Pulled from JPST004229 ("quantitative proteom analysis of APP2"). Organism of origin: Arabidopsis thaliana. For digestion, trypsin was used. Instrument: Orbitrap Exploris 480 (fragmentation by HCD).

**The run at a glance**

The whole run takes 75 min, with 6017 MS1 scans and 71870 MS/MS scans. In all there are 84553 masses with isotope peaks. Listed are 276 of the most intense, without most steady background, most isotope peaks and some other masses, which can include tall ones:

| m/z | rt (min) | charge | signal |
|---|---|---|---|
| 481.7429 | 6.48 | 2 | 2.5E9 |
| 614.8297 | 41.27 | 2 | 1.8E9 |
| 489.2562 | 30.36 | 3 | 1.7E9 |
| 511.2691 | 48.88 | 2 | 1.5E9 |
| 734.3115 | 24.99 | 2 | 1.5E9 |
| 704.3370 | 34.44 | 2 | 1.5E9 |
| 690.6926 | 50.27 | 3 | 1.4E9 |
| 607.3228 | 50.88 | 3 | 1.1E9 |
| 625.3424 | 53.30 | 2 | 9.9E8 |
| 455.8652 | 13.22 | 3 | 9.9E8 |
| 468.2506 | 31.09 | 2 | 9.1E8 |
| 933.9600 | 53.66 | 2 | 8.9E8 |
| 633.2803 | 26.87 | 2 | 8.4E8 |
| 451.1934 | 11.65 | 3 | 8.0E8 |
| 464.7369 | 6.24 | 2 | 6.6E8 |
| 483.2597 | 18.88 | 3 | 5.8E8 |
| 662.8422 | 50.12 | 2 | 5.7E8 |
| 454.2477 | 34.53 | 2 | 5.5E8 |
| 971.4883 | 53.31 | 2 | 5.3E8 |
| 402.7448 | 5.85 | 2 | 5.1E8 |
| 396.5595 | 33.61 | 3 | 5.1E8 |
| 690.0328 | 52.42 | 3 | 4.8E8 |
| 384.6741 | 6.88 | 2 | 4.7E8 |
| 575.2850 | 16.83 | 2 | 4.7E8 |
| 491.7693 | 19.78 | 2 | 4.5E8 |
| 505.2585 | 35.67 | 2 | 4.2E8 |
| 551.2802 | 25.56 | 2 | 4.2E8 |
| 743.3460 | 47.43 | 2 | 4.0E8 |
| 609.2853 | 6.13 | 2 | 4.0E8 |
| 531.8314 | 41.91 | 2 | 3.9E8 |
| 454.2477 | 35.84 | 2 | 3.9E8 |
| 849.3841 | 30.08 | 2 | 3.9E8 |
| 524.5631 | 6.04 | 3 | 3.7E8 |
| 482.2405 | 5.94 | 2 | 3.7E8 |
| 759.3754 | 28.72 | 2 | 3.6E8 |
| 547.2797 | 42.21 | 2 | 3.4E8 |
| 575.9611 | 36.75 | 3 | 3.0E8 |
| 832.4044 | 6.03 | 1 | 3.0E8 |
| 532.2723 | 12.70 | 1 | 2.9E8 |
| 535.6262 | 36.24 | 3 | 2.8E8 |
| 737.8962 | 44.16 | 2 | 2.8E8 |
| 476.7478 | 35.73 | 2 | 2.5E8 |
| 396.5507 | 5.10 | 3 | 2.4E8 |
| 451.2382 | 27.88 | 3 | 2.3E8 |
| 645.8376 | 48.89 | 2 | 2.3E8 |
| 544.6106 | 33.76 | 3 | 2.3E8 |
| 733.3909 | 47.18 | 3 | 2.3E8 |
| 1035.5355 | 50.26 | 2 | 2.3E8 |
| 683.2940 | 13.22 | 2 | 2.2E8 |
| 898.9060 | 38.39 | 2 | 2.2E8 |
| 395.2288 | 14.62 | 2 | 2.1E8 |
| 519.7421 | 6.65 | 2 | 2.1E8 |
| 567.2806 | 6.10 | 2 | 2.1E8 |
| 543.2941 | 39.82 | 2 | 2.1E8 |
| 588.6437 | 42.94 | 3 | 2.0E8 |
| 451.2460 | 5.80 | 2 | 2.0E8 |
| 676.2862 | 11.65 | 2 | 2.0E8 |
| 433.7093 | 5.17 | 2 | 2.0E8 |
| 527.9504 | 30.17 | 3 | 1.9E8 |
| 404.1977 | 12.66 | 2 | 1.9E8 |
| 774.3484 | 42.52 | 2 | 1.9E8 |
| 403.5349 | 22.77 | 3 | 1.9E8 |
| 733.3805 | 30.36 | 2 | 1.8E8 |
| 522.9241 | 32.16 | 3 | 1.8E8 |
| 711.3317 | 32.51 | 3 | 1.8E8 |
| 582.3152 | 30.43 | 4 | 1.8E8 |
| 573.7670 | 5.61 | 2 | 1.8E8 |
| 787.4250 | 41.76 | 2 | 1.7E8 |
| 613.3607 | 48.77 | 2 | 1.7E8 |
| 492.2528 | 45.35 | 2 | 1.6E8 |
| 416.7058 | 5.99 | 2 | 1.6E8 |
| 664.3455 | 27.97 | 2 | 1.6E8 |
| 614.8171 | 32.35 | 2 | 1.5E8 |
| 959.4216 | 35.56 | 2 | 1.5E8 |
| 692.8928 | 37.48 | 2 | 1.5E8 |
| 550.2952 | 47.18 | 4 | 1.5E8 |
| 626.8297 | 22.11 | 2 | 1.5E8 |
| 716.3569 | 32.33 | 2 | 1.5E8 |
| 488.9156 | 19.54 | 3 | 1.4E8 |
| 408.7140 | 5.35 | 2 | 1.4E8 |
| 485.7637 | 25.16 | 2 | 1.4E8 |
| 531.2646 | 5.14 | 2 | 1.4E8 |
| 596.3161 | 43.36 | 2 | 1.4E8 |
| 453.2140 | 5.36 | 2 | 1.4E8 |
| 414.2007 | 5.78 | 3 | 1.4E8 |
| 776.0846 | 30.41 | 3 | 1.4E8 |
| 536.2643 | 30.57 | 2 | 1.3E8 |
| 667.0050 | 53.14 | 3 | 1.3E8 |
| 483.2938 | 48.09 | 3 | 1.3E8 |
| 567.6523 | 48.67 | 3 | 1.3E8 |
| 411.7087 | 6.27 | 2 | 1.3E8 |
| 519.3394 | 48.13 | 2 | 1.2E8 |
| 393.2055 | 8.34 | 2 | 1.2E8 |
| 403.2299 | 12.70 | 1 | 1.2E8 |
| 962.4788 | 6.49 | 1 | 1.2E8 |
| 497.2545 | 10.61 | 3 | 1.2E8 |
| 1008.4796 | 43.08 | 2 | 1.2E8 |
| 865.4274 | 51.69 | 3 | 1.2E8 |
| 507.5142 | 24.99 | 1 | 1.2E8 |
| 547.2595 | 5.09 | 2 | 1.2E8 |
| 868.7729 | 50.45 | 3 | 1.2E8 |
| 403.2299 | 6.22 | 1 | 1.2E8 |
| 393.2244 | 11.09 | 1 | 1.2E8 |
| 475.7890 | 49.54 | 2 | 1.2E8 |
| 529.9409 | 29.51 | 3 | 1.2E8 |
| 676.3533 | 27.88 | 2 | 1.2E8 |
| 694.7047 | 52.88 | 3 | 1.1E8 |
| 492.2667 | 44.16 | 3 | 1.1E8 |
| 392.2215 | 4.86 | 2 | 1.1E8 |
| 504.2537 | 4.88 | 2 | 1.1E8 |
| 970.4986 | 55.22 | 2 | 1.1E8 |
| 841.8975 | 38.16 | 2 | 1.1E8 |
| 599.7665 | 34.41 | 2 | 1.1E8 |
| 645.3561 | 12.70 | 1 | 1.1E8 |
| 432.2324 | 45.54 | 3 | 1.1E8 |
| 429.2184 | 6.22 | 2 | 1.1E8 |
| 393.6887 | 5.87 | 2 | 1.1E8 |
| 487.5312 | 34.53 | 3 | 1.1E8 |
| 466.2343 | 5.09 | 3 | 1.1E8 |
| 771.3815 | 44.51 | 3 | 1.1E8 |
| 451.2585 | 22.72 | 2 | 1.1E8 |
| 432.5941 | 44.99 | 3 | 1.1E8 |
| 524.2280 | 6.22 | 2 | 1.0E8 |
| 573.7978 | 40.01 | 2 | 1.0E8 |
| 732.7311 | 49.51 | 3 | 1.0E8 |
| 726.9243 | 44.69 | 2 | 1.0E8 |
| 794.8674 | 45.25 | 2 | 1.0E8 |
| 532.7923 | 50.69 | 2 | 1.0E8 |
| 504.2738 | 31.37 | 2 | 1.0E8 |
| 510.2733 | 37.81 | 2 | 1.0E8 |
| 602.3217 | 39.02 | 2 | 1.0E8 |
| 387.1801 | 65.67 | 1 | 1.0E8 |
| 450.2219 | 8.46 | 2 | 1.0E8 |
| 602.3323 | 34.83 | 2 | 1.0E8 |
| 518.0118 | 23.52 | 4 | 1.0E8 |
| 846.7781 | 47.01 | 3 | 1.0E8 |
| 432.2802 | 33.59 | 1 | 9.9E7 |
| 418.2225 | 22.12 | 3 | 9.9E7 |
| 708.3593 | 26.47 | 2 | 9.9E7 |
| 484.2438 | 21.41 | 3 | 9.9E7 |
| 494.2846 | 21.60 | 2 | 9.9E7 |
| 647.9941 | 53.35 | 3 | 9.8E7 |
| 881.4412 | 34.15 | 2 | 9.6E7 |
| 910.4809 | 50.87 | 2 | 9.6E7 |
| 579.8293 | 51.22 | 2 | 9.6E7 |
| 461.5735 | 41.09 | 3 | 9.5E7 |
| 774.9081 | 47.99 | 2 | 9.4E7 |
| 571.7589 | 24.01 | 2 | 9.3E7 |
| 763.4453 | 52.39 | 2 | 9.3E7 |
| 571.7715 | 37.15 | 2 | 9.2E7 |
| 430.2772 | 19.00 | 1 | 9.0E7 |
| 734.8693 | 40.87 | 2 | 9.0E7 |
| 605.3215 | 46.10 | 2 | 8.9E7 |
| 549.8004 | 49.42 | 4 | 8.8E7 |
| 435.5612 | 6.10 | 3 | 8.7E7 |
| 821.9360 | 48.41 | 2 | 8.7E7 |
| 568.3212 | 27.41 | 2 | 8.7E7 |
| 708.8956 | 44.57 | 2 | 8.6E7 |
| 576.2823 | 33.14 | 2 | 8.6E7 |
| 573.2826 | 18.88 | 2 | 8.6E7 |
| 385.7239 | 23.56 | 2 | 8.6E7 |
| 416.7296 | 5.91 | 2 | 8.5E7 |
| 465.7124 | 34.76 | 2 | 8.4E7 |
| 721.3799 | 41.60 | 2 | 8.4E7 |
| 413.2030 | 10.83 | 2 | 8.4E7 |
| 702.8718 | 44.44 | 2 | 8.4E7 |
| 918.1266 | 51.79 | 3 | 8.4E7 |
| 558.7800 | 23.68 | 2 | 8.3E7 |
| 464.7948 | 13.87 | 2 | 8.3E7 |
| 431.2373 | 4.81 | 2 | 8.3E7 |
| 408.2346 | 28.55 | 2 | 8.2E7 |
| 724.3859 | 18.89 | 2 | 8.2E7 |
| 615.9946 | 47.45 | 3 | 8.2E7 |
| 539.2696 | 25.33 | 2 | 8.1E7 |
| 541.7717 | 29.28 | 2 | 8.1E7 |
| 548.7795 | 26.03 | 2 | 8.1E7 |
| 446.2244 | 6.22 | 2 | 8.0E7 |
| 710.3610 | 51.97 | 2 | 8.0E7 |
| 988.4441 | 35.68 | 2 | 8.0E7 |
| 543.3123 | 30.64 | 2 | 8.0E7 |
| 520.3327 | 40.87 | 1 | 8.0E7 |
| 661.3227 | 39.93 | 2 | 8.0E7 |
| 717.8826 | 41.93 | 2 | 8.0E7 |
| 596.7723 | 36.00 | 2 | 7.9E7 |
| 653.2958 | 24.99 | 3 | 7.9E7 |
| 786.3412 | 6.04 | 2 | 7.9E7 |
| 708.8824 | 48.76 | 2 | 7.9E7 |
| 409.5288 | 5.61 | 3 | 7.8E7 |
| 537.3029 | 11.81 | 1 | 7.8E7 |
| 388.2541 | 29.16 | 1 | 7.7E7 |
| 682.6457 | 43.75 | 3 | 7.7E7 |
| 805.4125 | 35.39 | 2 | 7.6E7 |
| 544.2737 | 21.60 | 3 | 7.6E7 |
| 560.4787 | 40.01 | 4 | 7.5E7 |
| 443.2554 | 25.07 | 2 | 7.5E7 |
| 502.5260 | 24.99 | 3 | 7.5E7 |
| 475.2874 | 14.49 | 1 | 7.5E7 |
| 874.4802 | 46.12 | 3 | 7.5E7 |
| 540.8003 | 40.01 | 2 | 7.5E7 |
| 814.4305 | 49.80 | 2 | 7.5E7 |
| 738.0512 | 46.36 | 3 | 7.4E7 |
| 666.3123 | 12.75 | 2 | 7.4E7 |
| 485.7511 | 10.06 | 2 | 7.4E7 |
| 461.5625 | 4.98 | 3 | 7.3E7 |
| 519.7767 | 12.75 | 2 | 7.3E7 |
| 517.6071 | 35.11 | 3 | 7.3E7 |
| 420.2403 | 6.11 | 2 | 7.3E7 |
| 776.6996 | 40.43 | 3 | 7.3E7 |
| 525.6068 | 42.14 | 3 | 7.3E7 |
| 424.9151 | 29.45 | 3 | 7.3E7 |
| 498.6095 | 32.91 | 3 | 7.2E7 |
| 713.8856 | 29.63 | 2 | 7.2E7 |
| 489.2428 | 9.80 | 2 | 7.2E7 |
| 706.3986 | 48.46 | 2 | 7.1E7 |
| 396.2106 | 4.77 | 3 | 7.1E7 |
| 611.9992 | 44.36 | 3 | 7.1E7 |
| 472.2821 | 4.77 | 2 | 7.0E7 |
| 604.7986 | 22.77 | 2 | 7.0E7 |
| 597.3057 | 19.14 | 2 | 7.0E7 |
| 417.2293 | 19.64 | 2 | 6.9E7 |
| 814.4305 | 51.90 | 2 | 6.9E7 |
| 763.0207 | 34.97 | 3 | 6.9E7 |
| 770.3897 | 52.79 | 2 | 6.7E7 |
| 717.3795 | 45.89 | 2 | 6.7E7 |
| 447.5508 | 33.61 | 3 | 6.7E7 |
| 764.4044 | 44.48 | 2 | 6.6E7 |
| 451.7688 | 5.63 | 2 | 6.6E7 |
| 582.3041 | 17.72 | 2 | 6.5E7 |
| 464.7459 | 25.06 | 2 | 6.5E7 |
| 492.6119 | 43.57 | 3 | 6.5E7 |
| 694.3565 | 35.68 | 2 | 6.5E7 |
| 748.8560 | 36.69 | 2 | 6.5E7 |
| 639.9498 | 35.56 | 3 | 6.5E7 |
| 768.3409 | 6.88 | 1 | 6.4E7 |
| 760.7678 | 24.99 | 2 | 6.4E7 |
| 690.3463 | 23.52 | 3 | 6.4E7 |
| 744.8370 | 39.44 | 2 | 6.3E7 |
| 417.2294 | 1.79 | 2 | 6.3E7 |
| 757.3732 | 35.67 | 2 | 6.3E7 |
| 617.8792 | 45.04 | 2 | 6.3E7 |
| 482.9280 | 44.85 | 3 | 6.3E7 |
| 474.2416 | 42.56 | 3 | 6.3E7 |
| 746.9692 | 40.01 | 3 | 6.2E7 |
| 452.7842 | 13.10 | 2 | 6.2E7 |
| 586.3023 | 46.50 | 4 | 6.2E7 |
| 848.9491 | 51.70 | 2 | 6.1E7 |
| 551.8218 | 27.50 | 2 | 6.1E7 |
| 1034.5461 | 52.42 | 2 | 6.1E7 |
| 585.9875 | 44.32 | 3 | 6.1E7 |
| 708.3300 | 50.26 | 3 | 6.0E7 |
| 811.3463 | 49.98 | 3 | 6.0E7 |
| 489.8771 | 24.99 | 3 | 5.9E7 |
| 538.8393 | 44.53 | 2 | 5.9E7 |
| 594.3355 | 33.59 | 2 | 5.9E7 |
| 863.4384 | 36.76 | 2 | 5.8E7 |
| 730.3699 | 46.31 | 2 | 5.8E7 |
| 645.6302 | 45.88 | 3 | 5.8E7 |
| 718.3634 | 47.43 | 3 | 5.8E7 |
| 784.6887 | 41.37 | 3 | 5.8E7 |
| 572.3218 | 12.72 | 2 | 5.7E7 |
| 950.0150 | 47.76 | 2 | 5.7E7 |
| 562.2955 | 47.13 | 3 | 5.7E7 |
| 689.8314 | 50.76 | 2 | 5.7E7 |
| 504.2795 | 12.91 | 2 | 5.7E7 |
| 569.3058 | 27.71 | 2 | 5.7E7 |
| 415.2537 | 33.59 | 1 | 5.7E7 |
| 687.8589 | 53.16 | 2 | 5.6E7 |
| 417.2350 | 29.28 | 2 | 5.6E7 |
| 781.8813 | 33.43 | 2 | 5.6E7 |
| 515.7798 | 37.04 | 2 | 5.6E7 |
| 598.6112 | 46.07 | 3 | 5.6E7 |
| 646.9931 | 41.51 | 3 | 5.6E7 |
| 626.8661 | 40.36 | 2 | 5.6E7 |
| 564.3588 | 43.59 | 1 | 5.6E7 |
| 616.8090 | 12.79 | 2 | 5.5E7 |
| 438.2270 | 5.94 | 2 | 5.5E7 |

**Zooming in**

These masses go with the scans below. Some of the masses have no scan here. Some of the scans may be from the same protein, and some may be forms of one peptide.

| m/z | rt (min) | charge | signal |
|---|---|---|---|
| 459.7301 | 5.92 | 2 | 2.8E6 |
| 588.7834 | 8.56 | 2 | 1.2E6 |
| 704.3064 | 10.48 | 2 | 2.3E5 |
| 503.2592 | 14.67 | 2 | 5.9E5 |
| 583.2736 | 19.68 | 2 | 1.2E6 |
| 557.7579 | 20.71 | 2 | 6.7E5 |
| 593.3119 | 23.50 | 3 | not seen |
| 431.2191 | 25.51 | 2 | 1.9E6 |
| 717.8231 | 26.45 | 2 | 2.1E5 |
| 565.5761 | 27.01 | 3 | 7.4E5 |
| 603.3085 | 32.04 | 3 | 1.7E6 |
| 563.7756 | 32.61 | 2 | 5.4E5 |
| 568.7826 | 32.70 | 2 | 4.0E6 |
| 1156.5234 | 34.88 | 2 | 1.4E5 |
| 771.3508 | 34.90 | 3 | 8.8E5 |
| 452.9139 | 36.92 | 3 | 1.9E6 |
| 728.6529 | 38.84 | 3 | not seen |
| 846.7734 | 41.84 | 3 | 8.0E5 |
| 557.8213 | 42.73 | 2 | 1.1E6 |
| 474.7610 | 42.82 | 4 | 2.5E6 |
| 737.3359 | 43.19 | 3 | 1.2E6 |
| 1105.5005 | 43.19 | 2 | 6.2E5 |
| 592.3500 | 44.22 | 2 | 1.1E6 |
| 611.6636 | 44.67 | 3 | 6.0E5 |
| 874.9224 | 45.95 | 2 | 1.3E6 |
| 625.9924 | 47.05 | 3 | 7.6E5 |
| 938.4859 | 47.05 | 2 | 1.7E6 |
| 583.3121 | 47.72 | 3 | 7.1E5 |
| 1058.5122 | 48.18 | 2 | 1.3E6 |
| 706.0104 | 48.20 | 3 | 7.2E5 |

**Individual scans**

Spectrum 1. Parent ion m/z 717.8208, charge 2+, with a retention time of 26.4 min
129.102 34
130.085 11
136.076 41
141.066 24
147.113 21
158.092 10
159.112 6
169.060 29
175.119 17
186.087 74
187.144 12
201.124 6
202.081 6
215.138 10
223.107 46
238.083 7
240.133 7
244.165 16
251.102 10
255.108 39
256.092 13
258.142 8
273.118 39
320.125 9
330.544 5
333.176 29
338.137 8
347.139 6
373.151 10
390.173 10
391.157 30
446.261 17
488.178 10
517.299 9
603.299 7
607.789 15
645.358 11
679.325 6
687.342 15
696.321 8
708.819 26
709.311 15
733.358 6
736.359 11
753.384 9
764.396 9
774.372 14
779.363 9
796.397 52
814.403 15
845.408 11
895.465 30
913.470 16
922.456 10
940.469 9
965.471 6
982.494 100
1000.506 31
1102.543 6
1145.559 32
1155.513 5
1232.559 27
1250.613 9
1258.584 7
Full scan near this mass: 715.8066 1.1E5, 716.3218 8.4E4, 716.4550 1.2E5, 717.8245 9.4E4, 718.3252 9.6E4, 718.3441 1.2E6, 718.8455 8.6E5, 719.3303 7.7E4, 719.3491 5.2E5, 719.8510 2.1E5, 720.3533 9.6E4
Matches: {"GQEM(+15.99)QASPWDAAK": "90%"}
Ions assigned:
b2 186.09
y1-H2O 129.10
b2-NH3 169.06
precursor-H2O++ 708.82
y1 147.11
y6 687.34
precursor-NH3++ 709.31
y7 774.37
y8 845.41
y1-NH3 130.09
WDA internal 373.15
a2 158.09
y2-NH3 201.12
M(+15.99)QA internal 347.14

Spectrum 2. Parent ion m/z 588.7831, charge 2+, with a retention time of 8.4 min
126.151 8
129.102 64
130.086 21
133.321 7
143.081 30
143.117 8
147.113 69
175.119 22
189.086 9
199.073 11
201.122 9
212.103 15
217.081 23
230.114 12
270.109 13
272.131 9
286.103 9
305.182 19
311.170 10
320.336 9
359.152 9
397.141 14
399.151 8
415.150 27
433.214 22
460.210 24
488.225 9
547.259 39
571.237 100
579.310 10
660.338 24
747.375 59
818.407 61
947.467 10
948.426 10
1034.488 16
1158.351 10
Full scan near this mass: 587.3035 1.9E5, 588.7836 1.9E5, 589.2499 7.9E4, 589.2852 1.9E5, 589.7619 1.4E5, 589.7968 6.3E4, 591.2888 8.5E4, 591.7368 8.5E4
Matches: {"AASEASINGSNR": "99%"}
Ions assigned:
y8 818.41
y7 747.38
y5 547.26
b2 143.08
y6 660.34
y1 175.12
y4 433.21
y10 1034.49
b3-H2O 212.10
b3 230.11
y9 947.47
b4 359.15
y2-NH3 272.13

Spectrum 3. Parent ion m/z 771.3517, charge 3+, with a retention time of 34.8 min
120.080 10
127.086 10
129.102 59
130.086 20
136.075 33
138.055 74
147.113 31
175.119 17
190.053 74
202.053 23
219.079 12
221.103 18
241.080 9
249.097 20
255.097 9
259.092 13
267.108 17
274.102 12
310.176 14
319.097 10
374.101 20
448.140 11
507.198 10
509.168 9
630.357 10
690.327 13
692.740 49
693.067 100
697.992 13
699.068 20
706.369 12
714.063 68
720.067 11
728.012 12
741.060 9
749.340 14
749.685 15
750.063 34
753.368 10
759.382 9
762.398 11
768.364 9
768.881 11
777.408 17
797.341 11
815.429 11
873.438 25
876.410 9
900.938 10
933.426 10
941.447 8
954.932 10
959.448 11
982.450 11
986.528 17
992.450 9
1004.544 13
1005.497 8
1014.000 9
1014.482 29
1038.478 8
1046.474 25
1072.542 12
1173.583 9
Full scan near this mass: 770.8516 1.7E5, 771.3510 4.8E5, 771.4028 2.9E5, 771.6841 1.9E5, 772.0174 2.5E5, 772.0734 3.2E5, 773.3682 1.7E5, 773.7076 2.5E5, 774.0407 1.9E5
Matches: {"(+42.01)-M(+15.99)EEITDGVNNM(+15.99)NLATDSQKK": "99%"}
Ions assigned:
b1 190.05
y1-H2O 129.10
y1 147.11
y1-NH3 130.09
y7 777.41
y9-H2O 986.53
y9 1004.54
y12++ 690.33
y6 706.37
b3 448.14
b2 319.10
y16++ 876.41
y14++ 768.36
y14-H2O++ 759.38
b2-CH4SO 255.10

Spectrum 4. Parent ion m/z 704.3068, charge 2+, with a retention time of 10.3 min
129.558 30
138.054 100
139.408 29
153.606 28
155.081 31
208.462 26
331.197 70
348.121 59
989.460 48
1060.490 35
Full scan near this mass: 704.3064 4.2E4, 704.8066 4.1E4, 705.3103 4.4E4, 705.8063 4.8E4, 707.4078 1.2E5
Matches: {"AM(+15.99)EAGEDSGNVPSK": "60%"}
Ions assigned:
y3 331.20
b3 348.12
y10 989.46
y11 1060.49
b2-CH4SO 155.08

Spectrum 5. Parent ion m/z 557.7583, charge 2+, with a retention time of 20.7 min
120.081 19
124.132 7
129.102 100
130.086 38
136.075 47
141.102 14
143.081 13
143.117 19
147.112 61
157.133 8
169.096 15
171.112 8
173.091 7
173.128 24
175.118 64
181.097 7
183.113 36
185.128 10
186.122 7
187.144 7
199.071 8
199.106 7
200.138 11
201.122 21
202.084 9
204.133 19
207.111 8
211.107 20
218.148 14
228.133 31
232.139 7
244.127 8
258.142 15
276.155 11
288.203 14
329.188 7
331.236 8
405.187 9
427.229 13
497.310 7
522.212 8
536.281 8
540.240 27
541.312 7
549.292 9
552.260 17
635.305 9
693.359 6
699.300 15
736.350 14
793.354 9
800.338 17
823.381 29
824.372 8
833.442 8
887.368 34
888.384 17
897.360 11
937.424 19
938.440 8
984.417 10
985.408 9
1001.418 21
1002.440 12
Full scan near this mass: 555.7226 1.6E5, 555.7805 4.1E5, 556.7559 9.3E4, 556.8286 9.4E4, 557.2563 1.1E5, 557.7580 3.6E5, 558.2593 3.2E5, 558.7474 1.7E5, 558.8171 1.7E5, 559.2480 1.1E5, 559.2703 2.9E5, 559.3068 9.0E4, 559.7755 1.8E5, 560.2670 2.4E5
Matches: {"LNSTM(+15.99)FEEK": "99%"}
Ions assigned:
y1-H2O 129.10
y1 147.11
y1-NH3 130.09
y7 887.37
b2 228.13
y7-CH4SO 823.38
y8 1001.42
b2-NH3 211.11
y8-CH4SO 937.42
imm. F 120.08
y4 552.26
y6 800.34
y5 699.30
y2-H2O 258.14
y6-CH4SO 736.35
y2 276.16
a2 200.14
y8-NH3 984.42

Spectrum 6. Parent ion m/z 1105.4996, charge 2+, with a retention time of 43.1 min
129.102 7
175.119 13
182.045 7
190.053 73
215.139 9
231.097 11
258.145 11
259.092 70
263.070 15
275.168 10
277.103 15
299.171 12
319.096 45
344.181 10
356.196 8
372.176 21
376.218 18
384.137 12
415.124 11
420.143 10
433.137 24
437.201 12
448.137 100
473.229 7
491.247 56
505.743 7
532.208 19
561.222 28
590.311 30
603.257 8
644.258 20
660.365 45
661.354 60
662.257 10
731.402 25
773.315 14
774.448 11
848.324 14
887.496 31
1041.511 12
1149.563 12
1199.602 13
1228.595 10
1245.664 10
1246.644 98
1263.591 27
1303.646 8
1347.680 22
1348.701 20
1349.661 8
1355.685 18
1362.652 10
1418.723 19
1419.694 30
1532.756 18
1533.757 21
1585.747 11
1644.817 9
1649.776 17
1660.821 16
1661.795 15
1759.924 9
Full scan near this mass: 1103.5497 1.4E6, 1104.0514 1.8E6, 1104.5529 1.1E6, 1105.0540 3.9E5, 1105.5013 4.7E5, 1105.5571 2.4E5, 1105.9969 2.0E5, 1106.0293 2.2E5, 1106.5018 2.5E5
Matches: {"(+42.01)-M(+15.99)EEITEGVNNM(+15.99)NLAVDTQK": "99%"}
Ions assigned:
b3 448.14
b1 190.05
EE internal 259.09
y6 661.35
y4 491.25
b2 319.10
y13 1419.69
y5 590.31
b4 561.22
y11 1263.59
EEI internal 372.18
b5-H2O 644.26
y3 376.22
y13-CH4SO 1355.69
y15 1649.78
b7 848.32
b6-H2O 773.32
y11-CH4SO 1199.60
NLA internal 299.17
y10 1149.56
b3-CH4SO 384.14
TE internal 231.10
y2-NH3 258.15
y7 774.45
y2 275.17
b5 662.26
y12 1362.65
EIT internal 344.18
a3 420.14
IT internal 215.14
y4-H2O 473.23
y1-H2O 129.10

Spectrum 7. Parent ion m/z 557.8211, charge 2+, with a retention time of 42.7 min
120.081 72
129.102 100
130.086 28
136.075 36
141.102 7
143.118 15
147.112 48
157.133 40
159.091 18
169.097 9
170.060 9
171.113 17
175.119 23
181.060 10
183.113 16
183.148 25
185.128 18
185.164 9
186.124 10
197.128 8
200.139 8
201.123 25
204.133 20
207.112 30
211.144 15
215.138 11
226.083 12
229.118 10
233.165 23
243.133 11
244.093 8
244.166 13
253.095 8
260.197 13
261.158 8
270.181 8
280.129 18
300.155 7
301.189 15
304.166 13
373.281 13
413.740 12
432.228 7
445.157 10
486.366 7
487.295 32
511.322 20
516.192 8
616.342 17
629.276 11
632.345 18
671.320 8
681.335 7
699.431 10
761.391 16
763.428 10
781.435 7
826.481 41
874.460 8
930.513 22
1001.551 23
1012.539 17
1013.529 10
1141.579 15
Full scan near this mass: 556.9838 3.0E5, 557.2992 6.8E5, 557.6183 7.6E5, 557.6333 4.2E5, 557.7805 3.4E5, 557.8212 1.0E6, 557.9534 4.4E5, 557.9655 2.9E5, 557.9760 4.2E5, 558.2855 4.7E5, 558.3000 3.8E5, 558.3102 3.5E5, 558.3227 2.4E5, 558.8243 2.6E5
Matches: {"IADDDVILIK": "99%"}
Ions assigned:
y1-H2O 129.10
y1 147.11
a2 157.13
y1-NH3 130.09
y9 1001.55
y8 930.51
b2 185.13
y2 260.20
y3 373.28
b6 629.28
DDDV internal 445.16
y4 486.37
b3 300.16

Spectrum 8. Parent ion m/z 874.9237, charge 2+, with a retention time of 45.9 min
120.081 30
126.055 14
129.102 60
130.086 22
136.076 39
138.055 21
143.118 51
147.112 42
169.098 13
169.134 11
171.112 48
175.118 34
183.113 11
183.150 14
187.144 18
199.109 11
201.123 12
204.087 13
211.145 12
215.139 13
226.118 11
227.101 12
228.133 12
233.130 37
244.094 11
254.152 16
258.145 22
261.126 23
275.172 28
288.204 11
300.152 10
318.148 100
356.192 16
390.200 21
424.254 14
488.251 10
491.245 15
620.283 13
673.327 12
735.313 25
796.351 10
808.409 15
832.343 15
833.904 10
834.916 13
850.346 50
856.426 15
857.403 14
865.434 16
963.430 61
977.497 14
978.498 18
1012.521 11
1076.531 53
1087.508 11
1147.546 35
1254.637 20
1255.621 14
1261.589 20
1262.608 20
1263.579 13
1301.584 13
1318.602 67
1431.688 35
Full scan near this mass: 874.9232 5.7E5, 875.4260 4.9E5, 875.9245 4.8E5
Matches: {"GLM(+15.99)IGNALLDDETDQK": "99%"}
Ions assigned:
b3 318.15
y12 1318.60
y8 963.43
y1-H2O 129.10
y9 1076.53
a2 143.12
y7 850.35
b2 171.11
y1 147.11
LM(+15.99)-CO internal 233.13
y10 1147.55
y13 1431.69
y2 275.17
y6 735.31
LM(+15.99) internal 261.13
y2-NH3 258.15
y1-NH3 130.09
y3 390.20
y11 1261.59
IGNA internal 356.19
y7-H2O 832.34
y4 491.25
b5-CH4SO 424.25
y5 620.28
y12-NH3 1301.58
b7 673.33
DQ internal 244.09
b5 488.25

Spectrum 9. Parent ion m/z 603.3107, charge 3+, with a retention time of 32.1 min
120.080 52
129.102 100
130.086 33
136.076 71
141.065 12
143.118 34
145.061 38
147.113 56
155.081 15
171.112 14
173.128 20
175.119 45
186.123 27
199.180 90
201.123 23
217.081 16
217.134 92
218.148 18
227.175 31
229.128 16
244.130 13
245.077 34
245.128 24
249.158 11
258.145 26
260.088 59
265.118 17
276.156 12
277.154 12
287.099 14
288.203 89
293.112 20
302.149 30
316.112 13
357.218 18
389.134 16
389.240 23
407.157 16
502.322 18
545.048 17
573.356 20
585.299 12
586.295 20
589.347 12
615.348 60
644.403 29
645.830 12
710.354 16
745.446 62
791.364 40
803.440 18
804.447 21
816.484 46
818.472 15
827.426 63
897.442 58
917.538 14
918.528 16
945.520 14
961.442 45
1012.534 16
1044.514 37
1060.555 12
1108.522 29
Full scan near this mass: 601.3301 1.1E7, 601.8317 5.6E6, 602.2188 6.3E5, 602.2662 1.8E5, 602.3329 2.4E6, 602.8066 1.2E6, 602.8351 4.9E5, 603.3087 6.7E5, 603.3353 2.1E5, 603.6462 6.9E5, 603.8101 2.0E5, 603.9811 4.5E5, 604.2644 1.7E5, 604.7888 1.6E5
Matches: {"ILYENYGKPDPSNVAK": "90%"}
Ions assigned:
y1-H2O 129.10
a2 199.18
imm. Y 136.08
y8 827.43
y6 615.35
y1 147.11
y1-NH3 130.09
b2 227.18
y2-NH3 201.12
y2 218.15
y10 1012.53
YEN internal 407.16
b11++ 645.83
b9-H2O 1060.56

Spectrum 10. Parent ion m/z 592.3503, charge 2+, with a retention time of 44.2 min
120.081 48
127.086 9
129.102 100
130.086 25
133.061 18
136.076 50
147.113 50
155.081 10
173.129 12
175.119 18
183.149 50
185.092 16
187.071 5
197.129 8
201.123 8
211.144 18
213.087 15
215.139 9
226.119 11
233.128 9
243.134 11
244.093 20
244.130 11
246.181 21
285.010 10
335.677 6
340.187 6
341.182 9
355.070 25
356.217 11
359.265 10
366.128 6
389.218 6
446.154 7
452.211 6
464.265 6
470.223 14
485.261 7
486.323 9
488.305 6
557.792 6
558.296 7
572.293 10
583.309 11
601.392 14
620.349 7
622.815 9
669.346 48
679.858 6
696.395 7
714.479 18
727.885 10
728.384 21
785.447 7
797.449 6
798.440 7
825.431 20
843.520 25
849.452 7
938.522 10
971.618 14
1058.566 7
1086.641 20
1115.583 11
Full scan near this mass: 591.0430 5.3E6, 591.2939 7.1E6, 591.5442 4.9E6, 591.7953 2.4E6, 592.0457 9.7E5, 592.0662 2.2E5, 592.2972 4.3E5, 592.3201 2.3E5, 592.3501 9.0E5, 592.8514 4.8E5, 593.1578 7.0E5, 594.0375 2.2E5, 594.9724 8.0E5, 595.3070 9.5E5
Matches: {"ISGLPDELLVK": "50%", "ISGLPDEILVK": "50%"}
Ions assigned (top candidate):
y1-H2O 129.10
y1 147.11
y1-NH3 130.09
y2 246.18
b8 825.43
y5 601.39
a2 173.13
b6 583.31
b9 938.52
y3 359.27
b2 201.12

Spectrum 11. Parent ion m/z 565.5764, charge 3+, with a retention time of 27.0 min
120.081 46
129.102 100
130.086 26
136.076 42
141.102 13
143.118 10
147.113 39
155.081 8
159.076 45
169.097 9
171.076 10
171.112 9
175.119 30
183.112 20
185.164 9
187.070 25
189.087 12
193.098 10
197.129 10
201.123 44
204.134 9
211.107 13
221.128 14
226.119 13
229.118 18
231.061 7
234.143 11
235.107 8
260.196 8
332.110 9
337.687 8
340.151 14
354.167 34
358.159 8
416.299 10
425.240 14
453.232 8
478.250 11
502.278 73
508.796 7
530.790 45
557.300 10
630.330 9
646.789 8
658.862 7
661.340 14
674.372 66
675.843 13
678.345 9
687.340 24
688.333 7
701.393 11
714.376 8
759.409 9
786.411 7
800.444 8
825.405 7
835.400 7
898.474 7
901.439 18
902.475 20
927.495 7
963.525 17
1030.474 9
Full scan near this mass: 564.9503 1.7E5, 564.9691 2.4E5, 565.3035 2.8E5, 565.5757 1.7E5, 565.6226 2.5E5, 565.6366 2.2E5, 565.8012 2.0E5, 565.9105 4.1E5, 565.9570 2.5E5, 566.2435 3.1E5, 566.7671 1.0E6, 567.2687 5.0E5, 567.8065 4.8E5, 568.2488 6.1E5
Matches: {"DATDDFEDVGHSSTAK": "99%"}
Ions assigned:
y1-H2O 129.10
imm. F 120.08
a2 159.08
y2-NH3 201.12
y1 147.11
y1-NH3 130.09
b2 187.07
y7 687.34
y9 901.44
y10 1030.47
TDD internal 332.11
y6 630.33
y12++ 646.79
y8 786.41

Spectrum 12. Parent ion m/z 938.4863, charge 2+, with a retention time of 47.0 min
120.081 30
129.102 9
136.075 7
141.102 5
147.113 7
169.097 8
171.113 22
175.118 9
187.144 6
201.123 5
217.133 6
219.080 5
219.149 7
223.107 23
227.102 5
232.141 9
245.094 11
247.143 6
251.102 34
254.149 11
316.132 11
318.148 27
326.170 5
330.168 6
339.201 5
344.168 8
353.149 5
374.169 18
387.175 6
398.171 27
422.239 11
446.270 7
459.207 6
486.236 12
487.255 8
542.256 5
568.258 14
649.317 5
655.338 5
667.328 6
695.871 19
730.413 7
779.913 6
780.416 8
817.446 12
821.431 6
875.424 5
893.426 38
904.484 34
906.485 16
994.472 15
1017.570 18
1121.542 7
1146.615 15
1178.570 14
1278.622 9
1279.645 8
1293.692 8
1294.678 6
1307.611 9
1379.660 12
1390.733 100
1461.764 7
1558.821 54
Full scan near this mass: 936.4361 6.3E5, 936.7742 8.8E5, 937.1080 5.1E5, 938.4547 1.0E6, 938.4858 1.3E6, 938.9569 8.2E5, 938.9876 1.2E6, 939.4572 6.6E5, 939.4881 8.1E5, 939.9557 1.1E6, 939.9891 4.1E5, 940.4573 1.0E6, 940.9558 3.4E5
Matches: {"VAM(+15.99)PAPFEISSGQVTIGR": "99%"}
Ions assigned:
y13 1390.73
y15 1558.82
y9 904.48
imm. F 120.08
b3 318.15
b2 171.11
y13++ 695.87
y10 1017.57
PFE internal 374.17
precursor-CH4SO++ 906.49
y11 1146.62
b5 486.24
y8 817.45
M(+15.99)P internal 245.09
AM(+15.99)P internal 316.13
b3-CH4SO 254.15
b5-CH4SO 422.24
y1 175.12
y2 232.14
PA internal 169.10
y12 1293.69
PFEI internal 487.26
y15++ isotope 780.42
y7 730.41
y4 446.27
y14 1461.76
EIS internal 330.17
y15++ 779.91
PA-CO internal 141.10
AM(+15.99) internal 219.08
IS internal 201.12

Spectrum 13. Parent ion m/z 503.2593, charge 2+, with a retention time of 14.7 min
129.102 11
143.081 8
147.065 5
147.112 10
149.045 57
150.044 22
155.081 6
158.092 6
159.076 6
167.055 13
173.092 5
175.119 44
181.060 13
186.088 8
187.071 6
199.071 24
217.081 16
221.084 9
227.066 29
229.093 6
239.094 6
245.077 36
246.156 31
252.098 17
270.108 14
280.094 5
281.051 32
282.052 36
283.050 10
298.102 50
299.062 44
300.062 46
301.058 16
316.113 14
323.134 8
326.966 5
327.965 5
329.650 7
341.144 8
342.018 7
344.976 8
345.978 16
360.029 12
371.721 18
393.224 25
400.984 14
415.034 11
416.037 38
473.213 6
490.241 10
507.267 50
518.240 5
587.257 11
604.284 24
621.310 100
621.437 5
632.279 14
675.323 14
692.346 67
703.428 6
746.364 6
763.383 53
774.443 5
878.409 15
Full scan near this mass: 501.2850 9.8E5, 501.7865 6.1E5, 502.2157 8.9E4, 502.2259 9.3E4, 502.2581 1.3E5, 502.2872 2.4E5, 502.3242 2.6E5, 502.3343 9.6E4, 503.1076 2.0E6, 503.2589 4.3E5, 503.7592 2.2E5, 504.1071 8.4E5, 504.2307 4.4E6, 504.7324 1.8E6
Matches: no peptide assigned
Some peaks fit a peptide that may have been co-isolated: EDAANNFAR [z=2] - y1 175.12, b2 245.08, y2 246.16, b3 316.11, y3 393.22, y4 507.27, y5 621.31, y6 692.35, y7 763.38, y8 878.41

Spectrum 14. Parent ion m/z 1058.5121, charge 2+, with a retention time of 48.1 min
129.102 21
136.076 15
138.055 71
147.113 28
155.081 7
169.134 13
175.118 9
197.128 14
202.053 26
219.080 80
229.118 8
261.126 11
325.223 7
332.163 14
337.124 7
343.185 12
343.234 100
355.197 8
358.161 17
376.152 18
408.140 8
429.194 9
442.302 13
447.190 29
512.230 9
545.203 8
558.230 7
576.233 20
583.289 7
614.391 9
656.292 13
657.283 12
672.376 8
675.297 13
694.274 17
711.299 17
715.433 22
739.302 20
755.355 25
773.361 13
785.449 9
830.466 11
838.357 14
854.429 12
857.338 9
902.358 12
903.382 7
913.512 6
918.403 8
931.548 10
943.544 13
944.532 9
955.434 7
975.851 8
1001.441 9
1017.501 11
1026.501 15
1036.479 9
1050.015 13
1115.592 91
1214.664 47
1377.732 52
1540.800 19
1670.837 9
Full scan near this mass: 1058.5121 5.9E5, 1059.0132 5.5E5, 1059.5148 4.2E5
Matches: {"AM(+15.99)LDEYYVGDIDTATVPVK": "99%"}
Ions assigned:
y3 343.23
y11 1115.59
b2 219.08
y13 1377.73
y12 1214.66
b4 447.19
y1 147.11
y7 715.43
y1-H2O 129.10
b5 576.23
b6 739.30
y14 1540.80
M(+15.99)LD internal 376.15
LDE internal 358.16
a6 711.30
imm. Y 136.08
b7-CH4SO 838.36
b3 332.16
VP internal 197.13
y9 943.54
y4 442.30
VP-CO internal 169.13
b6-CH4SO 675.30
b7 902.36
y8 830.47
M(+15.99)L internal 261.13
y6 614.39
DEY internal 408.14
LD internal 229.12
b2-CH4SO 155.08
y3-H2O 325.22

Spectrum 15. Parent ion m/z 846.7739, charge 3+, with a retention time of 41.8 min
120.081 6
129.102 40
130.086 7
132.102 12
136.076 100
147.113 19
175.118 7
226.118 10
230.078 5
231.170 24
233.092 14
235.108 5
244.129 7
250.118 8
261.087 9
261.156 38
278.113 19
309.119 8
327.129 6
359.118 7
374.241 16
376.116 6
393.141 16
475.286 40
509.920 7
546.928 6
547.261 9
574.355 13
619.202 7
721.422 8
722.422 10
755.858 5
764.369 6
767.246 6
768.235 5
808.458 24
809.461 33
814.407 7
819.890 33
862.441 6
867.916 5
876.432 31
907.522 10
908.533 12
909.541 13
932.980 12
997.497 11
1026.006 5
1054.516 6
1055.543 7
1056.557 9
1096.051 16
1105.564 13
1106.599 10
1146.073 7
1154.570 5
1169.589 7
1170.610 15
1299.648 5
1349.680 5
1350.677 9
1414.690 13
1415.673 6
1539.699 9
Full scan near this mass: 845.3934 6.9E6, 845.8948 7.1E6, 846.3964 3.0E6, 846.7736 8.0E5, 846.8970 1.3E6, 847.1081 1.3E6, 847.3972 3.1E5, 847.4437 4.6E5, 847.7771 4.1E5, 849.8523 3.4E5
Matches: {"TSKPKPQPSDASGDNQIIEGGTVVI": "90%"}
Ions assigned:
b16++ 819.89
b17++ 876.43
y2 231.17
y1 132.10
b18++ 932.98
b19++ 997.50
b21++ 1054.52
b20++ 1026.01
b23++ 1154.57
b17-NH3++ 867.92
b15++ 755.86
Probable second peptide in the scan: YNDENM(+15.99)VSFVTLNK [z=2] - y1 147.11, y2 261.16, b2 278.11, y3 374.24, b3 393.14, y4 475.29, y5 574.36, y6 721.42, y7 808.46, y8 907.52

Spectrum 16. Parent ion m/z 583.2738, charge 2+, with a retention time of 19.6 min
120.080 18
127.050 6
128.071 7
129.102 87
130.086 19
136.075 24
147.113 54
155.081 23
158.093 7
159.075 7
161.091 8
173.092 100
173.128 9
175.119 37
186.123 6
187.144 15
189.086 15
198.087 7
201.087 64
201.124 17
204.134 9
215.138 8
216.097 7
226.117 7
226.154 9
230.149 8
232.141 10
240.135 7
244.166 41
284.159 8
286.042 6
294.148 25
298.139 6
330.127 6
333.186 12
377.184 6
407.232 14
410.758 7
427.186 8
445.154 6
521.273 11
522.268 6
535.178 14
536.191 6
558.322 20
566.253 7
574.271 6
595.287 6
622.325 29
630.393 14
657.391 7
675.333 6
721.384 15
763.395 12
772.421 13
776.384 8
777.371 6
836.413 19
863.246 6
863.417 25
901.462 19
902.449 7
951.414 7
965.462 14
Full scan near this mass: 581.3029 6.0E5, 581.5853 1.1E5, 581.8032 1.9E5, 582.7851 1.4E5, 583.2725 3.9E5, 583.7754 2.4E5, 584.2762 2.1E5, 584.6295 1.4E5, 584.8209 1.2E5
Matches: {"AEEDVTNIM(+15.99)K": "99%"}
Ions assigned:
a2 173.09
y1-H2O 129.10
b2 201.09
y1 147.11
y5 622.33
y2 294.15
y5-CH4SO 558.32
y8-CH4SO 901.46
y1-NH3 130.09
y7 836.41
y6 721.38
y8 965.46
y3 407.23
y7-CH4SO 772.42
y4 521.27
y2-CH4SO 230.15
y6-CH4SO 657.39
b3 330.13
precursor-H2O++ 574.27
b4 445.15

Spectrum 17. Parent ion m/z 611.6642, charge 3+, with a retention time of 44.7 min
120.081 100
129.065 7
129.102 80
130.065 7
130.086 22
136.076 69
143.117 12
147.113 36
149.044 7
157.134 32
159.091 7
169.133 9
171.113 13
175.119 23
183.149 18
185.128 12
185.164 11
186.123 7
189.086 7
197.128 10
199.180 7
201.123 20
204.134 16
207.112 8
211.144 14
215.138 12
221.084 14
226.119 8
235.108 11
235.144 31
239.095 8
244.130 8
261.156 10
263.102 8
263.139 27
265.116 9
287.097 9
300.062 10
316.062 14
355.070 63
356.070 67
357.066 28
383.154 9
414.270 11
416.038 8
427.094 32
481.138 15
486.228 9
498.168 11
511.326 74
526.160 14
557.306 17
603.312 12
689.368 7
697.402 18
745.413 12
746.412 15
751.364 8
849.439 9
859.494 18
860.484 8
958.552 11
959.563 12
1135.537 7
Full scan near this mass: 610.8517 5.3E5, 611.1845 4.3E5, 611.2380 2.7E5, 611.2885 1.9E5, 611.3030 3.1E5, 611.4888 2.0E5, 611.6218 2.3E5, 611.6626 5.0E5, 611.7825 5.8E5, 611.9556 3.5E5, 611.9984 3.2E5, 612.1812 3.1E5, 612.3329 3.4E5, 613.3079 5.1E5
Matches: {"AIALKDEAATAW(+3.99)LDVNK": "30%"}
Ions assigned:
y1-H2O 129.10
y1 147.11
a2 157.13
y1-NH3 130.09
b2 185.13
y2 261.16
y7 849.44
y2-NH3 244.13
imm. W 159.09

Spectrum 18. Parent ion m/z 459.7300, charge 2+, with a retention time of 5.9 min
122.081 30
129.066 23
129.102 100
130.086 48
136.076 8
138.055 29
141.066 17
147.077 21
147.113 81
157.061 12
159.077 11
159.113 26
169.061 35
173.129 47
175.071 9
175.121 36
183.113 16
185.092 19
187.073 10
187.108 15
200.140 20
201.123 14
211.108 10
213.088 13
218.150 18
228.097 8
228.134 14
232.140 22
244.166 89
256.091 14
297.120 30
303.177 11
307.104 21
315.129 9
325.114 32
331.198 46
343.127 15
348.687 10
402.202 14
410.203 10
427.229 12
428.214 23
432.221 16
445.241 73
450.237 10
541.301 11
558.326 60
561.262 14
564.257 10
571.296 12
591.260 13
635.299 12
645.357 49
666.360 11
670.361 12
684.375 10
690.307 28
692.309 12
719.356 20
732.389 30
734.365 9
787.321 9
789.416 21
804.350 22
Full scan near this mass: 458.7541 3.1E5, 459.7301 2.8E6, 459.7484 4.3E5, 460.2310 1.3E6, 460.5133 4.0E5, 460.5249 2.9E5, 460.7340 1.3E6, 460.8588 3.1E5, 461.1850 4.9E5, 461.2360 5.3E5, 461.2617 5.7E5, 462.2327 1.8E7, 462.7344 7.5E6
Matches: {"EGSSLNSPK": "99%"}
Ions assigned:
y1-H2O 129.10
y2 244.17
y1 147.11
y4 445.24
y5 558.33
y6 645.36
y1-NH3 130.09
SL-CO internal 173.13
y3 331.20
b2-H2O 169.06
y7 732.39
y4-NH3 428.21
y8 789.42
SS-CO internal 147.08
SP internal 185.09
SL-H2O internal 183.11
b4-H2O 343.13
SSLN internal 402.20
SL internal 201.12
b3-H2O 256.09
SS-H2O internal 157.06
y4-H2O 427.23
y5-NH3 541.30
a2 159.08
b2 187.07
SS internal 175.07
Probable second peptide in the scan: LNEEEAGR [z=2] - y1 175.12, b2 228.13, y2 232.14, y3 303.18, y4 432.22, y5 561.26, y6 690.31, y7 804.35

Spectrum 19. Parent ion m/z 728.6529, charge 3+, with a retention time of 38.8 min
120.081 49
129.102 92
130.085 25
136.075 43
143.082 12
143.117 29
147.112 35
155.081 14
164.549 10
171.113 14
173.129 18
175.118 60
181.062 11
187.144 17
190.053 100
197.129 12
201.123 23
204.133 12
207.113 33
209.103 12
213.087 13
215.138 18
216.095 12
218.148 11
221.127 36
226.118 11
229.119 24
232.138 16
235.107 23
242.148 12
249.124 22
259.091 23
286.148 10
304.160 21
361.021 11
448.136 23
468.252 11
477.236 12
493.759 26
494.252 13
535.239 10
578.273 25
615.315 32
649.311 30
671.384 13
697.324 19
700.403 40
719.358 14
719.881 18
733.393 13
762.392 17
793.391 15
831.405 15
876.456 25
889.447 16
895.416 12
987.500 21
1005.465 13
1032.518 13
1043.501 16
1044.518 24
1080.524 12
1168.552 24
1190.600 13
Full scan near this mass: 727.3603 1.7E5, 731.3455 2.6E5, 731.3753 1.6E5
Relative to scan 3, the neutral mass is about 128.10 Da lighter. The peaks in common include that scan's b1, b3 and y1. Moved by the same mass: that scan's y6 to 578.27 (y5 here), y7 to 649.31 (y6 here).
Matches: {"(+42.01)-M(+15.99)EEITDGVNNM(+15.99)NLATDSQK": "90%"}
Ions assigned:
b1 190.05
y1-H2O 129.10
y1 147.11
y6 649.31
y5 578.27
y1-NH3 130.09
b3 448.14
y7 762.39
y9-H2O 1005.47

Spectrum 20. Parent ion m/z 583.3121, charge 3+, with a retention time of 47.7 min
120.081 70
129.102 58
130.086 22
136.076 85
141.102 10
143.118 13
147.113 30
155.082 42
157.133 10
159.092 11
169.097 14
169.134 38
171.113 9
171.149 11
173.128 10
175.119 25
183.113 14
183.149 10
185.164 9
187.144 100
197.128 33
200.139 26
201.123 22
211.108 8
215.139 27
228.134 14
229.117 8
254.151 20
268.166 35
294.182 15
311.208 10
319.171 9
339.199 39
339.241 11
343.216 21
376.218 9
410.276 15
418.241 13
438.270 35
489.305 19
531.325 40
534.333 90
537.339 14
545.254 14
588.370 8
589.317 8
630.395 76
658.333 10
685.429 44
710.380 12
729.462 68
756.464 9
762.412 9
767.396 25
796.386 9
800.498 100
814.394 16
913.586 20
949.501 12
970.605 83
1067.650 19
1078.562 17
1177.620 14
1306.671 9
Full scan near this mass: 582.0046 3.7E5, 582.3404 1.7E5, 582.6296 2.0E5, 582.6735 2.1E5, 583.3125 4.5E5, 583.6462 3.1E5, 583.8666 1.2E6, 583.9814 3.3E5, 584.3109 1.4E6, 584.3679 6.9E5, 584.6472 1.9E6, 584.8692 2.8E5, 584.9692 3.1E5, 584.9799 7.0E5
Matches: {"TLNLEVEQLREEFK": "99%"}
Ions assigned:
a2 187.14
imm. F 120.08
y1-H2O 129.10
b2-H2O 197.13
y1 147.11
b2 215.14
y12++ 767.40
y1-NH3 130.09
y8 1078.56
y2 294.18
y9 1177.62
y11++ 710.38
y7 949.50
y10 1306.67
y9++ 589.32
Probable second peptide in the scan: VPGLAVVIVGSR [z=2] - y1 175.12, b3 254.15, y3 319.17, y4 418.24, b5 438.27, y5 531.33, b6 537.34, y6 630.40, y7 729.46, y8 800.50, y9 913.59, y10 970.61

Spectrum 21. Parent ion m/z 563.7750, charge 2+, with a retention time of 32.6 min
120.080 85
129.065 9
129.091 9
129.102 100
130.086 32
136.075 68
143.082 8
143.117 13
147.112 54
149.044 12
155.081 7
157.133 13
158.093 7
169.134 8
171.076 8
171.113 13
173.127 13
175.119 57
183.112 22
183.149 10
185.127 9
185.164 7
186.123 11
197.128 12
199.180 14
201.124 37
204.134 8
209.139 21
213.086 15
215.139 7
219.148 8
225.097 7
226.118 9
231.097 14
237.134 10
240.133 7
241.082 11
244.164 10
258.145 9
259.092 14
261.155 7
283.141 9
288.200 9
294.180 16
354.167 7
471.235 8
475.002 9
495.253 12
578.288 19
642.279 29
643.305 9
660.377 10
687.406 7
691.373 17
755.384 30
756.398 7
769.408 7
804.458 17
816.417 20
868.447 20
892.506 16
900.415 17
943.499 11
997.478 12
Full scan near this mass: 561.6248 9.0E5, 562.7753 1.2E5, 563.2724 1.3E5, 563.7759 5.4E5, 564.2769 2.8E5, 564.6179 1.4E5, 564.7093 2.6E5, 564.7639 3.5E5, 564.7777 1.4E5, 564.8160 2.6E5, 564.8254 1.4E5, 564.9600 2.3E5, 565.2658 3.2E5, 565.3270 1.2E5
Matches: {"EELIM(+15.99)NSFK": "99%"}
Ions assigned:
y1-H2O 129.10
imm. F 120.08
y1 147.11
y1-NH3 130.09
y6 755.38
y5 642.28
y7 868.45
y5-CH4SO 578.29
y7-CH4SO 804.46
y6-CH4SO 691.37
y2 294.18
a2 231.10
b2 259.09
y4 495.25
b2-H2O 241.08
b3-H2O 354.17

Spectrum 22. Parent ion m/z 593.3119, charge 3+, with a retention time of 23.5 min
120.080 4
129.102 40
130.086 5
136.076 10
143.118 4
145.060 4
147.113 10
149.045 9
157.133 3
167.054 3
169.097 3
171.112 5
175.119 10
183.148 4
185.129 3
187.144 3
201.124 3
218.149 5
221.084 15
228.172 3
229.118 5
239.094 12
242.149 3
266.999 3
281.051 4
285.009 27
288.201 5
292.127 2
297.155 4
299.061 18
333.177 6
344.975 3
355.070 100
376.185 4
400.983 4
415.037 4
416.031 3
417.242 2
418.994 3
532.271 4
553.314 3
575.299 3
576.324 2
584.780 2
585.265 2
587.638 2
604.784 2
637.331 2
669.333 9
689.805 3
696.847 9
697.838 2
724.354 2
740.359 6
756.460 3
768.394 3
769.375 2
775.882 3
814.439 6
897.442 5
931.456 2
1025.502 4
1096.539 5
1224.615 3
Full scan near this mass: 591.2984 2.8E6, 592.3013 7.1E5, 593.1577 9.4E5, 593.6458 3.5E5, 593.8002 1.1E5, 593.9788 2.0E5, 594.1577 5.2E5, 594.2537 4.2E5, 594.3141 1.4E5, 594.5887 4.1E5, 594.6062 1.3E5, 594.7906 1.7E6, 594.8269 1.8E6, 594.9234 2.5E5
Matches: {"KVASPAQAQEVHDELR": "99%"}
Ions assigned:
y1 175.12
y5 669.33
y12++ 696.85
y13++ 740.36
y7 897.44
y9 1096.54
y2 288.20
y4 532.27
y6-NH3++ 376.19
y8 1025.50
y14++ 775.88
b5++ 242.15
y6 768.39
y10 1224.62
b2 228.17
y3 417.24
precursor-NH3+++ 587.64

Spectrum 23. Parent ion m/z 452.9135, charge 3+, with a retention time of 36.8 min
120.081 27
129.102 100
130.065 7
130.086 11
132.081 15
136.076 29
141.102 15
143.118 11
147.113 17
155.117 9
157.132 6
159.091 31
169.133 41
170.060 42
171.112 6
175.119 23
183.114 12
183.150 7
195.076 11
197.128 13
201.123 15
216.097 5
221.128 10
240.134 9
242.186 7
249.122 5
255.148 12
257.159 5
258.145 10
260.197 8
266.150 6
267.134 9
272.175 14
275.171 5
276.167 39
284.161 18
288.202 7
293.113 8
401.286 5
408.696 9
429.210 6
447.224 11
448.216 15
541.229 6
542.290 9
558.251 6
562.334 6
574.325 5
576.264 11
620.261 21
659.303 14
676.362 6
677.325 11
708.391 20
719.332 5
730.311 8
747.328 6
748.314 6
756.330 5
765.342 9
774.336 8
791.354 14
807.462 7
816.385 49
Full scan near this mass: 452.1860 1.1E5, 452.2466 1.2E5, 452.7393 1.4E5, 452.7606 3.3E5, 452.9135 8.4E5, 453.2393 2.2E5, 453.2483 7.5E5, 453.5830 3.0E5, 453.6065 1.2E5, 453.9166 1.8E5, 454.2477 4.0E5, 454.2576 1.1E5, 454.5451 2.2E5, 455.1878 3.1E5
Matches: {"WLLKPVGDGDTR": "99%"}
Ions assigned:
y8 816.39
y2 276.17
imm. W 159.09
y1 175.12
y6 620.26
y4 448.22
a2 272.18
y8++ 408.70
PVGDGD internal 541.23
y7 719.33
y4-NH3++ 216.10

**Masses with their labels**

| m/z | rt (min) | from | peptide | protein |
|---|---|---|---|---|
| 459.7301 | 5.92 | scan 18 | EGSSLNSPK | KEA1 |
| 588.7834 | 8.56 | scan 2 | AASEASINGSNR | UPP |
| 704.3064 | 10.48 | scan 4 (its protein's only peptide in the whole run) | AM(+15.99)EAGEDSGNVPSK (uncertain) | RABA1D, if the peptide is right (rests on one peptide) |
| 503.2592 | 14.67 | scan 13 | unlabelled | - |
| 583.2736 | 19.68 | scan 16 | AEEDVTNIM(+15.99)K | KEA1 |
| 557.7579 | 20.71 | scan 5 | LNSTM(+15.99)FEEK | KEA1 (or a close relative) |
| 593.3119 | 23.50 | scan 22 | KVASPAQAQEVHDELR | CTIMC |
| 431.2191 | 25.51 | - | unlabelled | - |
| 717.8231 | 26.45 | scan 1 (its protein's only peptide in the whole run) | GQEM(+15.99)QASPWDAAK | GSNAP (rests on one peptide) |
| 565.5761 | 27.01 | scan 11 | DATDDFEDVGHSSTAK | CYTB5-D |
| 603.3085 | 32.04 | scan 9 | ILYENYGKPDPSNVAK | - |
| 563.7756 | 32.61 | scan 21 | EELIM(+15.99)NSFK | At5g63180 (or a close relative) |
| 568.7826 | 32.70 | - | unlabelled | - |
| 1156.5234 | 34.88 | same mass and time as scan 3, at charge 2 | (+42.01)-M(+15.99)EEITDGVNNM(+15.99)NLATDSQKK | At2g34160 |
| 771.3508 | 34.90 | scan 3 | (+42.01)-M(+15.99)EEITDGVNNM(+15.99)NLATDSQKK | At2g34160 |
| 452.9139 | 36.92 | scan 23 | WLLKPVGDGDTR | hypothetical protein (A0A7G2EBX1) |
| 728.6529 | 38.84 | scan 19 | (+42.01)-M(+15.99)EEITDGVNNM(+15.99)NLATDSQK | At2g34160 |
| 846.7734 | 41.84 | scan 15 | TSKPKPQPSDASGDNQIIEGGTVVI | KEA1 |
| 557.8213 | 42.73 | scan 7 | IADDDVILIK | CCT1 |
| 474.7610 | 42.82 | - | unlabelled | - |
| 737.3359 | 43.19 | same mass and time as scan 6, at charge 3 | (+42.01)-M(+15.99)EEITEGVNNM(+15.99)NLAVDTQK | a variant or close relative of At2g34160 |
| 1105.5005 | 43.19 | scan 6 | (+42.01)-M(+15.99)EEITEGVNNM(+15.99)NLAVDTQK | a variant or close relative of At2g34160 |
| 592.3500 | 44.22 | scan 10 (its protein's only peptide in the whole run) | ISGLPDELLVK (I or L uncertain) | At5g60610 (rests on one peptide) |
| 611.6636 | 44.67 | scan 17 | AIALKDEAATAW(+3.99)LDVNK (only a guess) | KEA1, if the peptide is right |
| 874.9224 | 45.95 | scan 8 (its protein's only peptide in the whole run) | GLM(+15.99)IGNALLDDETDQK | SCPL34 (rests on one peptide) |
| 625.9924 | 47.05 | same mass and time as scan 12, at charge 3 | VAM(+15.99)PAPFEISSGQVTIGR | hypothetical protein (A0A7G2EBX1) |
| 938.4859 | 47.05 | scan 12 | VAM(+15.99)PAPFEISSGQVTIGR | hypothetical protein (A0A7G2EBX1) |
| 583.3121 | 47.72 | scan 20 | TLNLEVEQLREEFK | Uveal autoantigen with coiled-coil/ankyrin (A0A1P8B3W0) |
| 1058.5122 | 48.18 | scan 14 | AM(+15.99)LDEYYVGDIDTATVPVK | CYTB5-D |
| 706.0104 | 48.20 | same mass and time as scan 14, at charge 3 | AM(+15.99)LDEYYVGDIDTATVPVK | CYTB5-D |

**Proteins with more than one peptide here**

- Scans 3, 6 and 19: 3 peptides of Uncharacterized protein At2g34160 (At2g34160, O22969) or of its close relatives.
- Scans 5, 15, 16 and 18: 4 peptides of K(+) efflux antiporter 1, chloroplastic (KEA1, Q9ZTZ7). These scans cover residues 160-168, 312-321, 466-474 and 1169-1193 of its 1193 residues. 1 of the peptides could also come from a close relative. Scan 17 may belong here too.
- Scans 11 and 14: 2 peptides of Cytochrome B5 isoform D (CYTB5-D, Q9ZWT2). These scans cover residues 54-88 of its 140 residues.
- Scans 12 and 23: 2 peptides of hypothetical protein (AT9943_LOCUS7317, A0A7G2EBX1). These scans cover residues 718-729 and 735-752 of its 840 residues.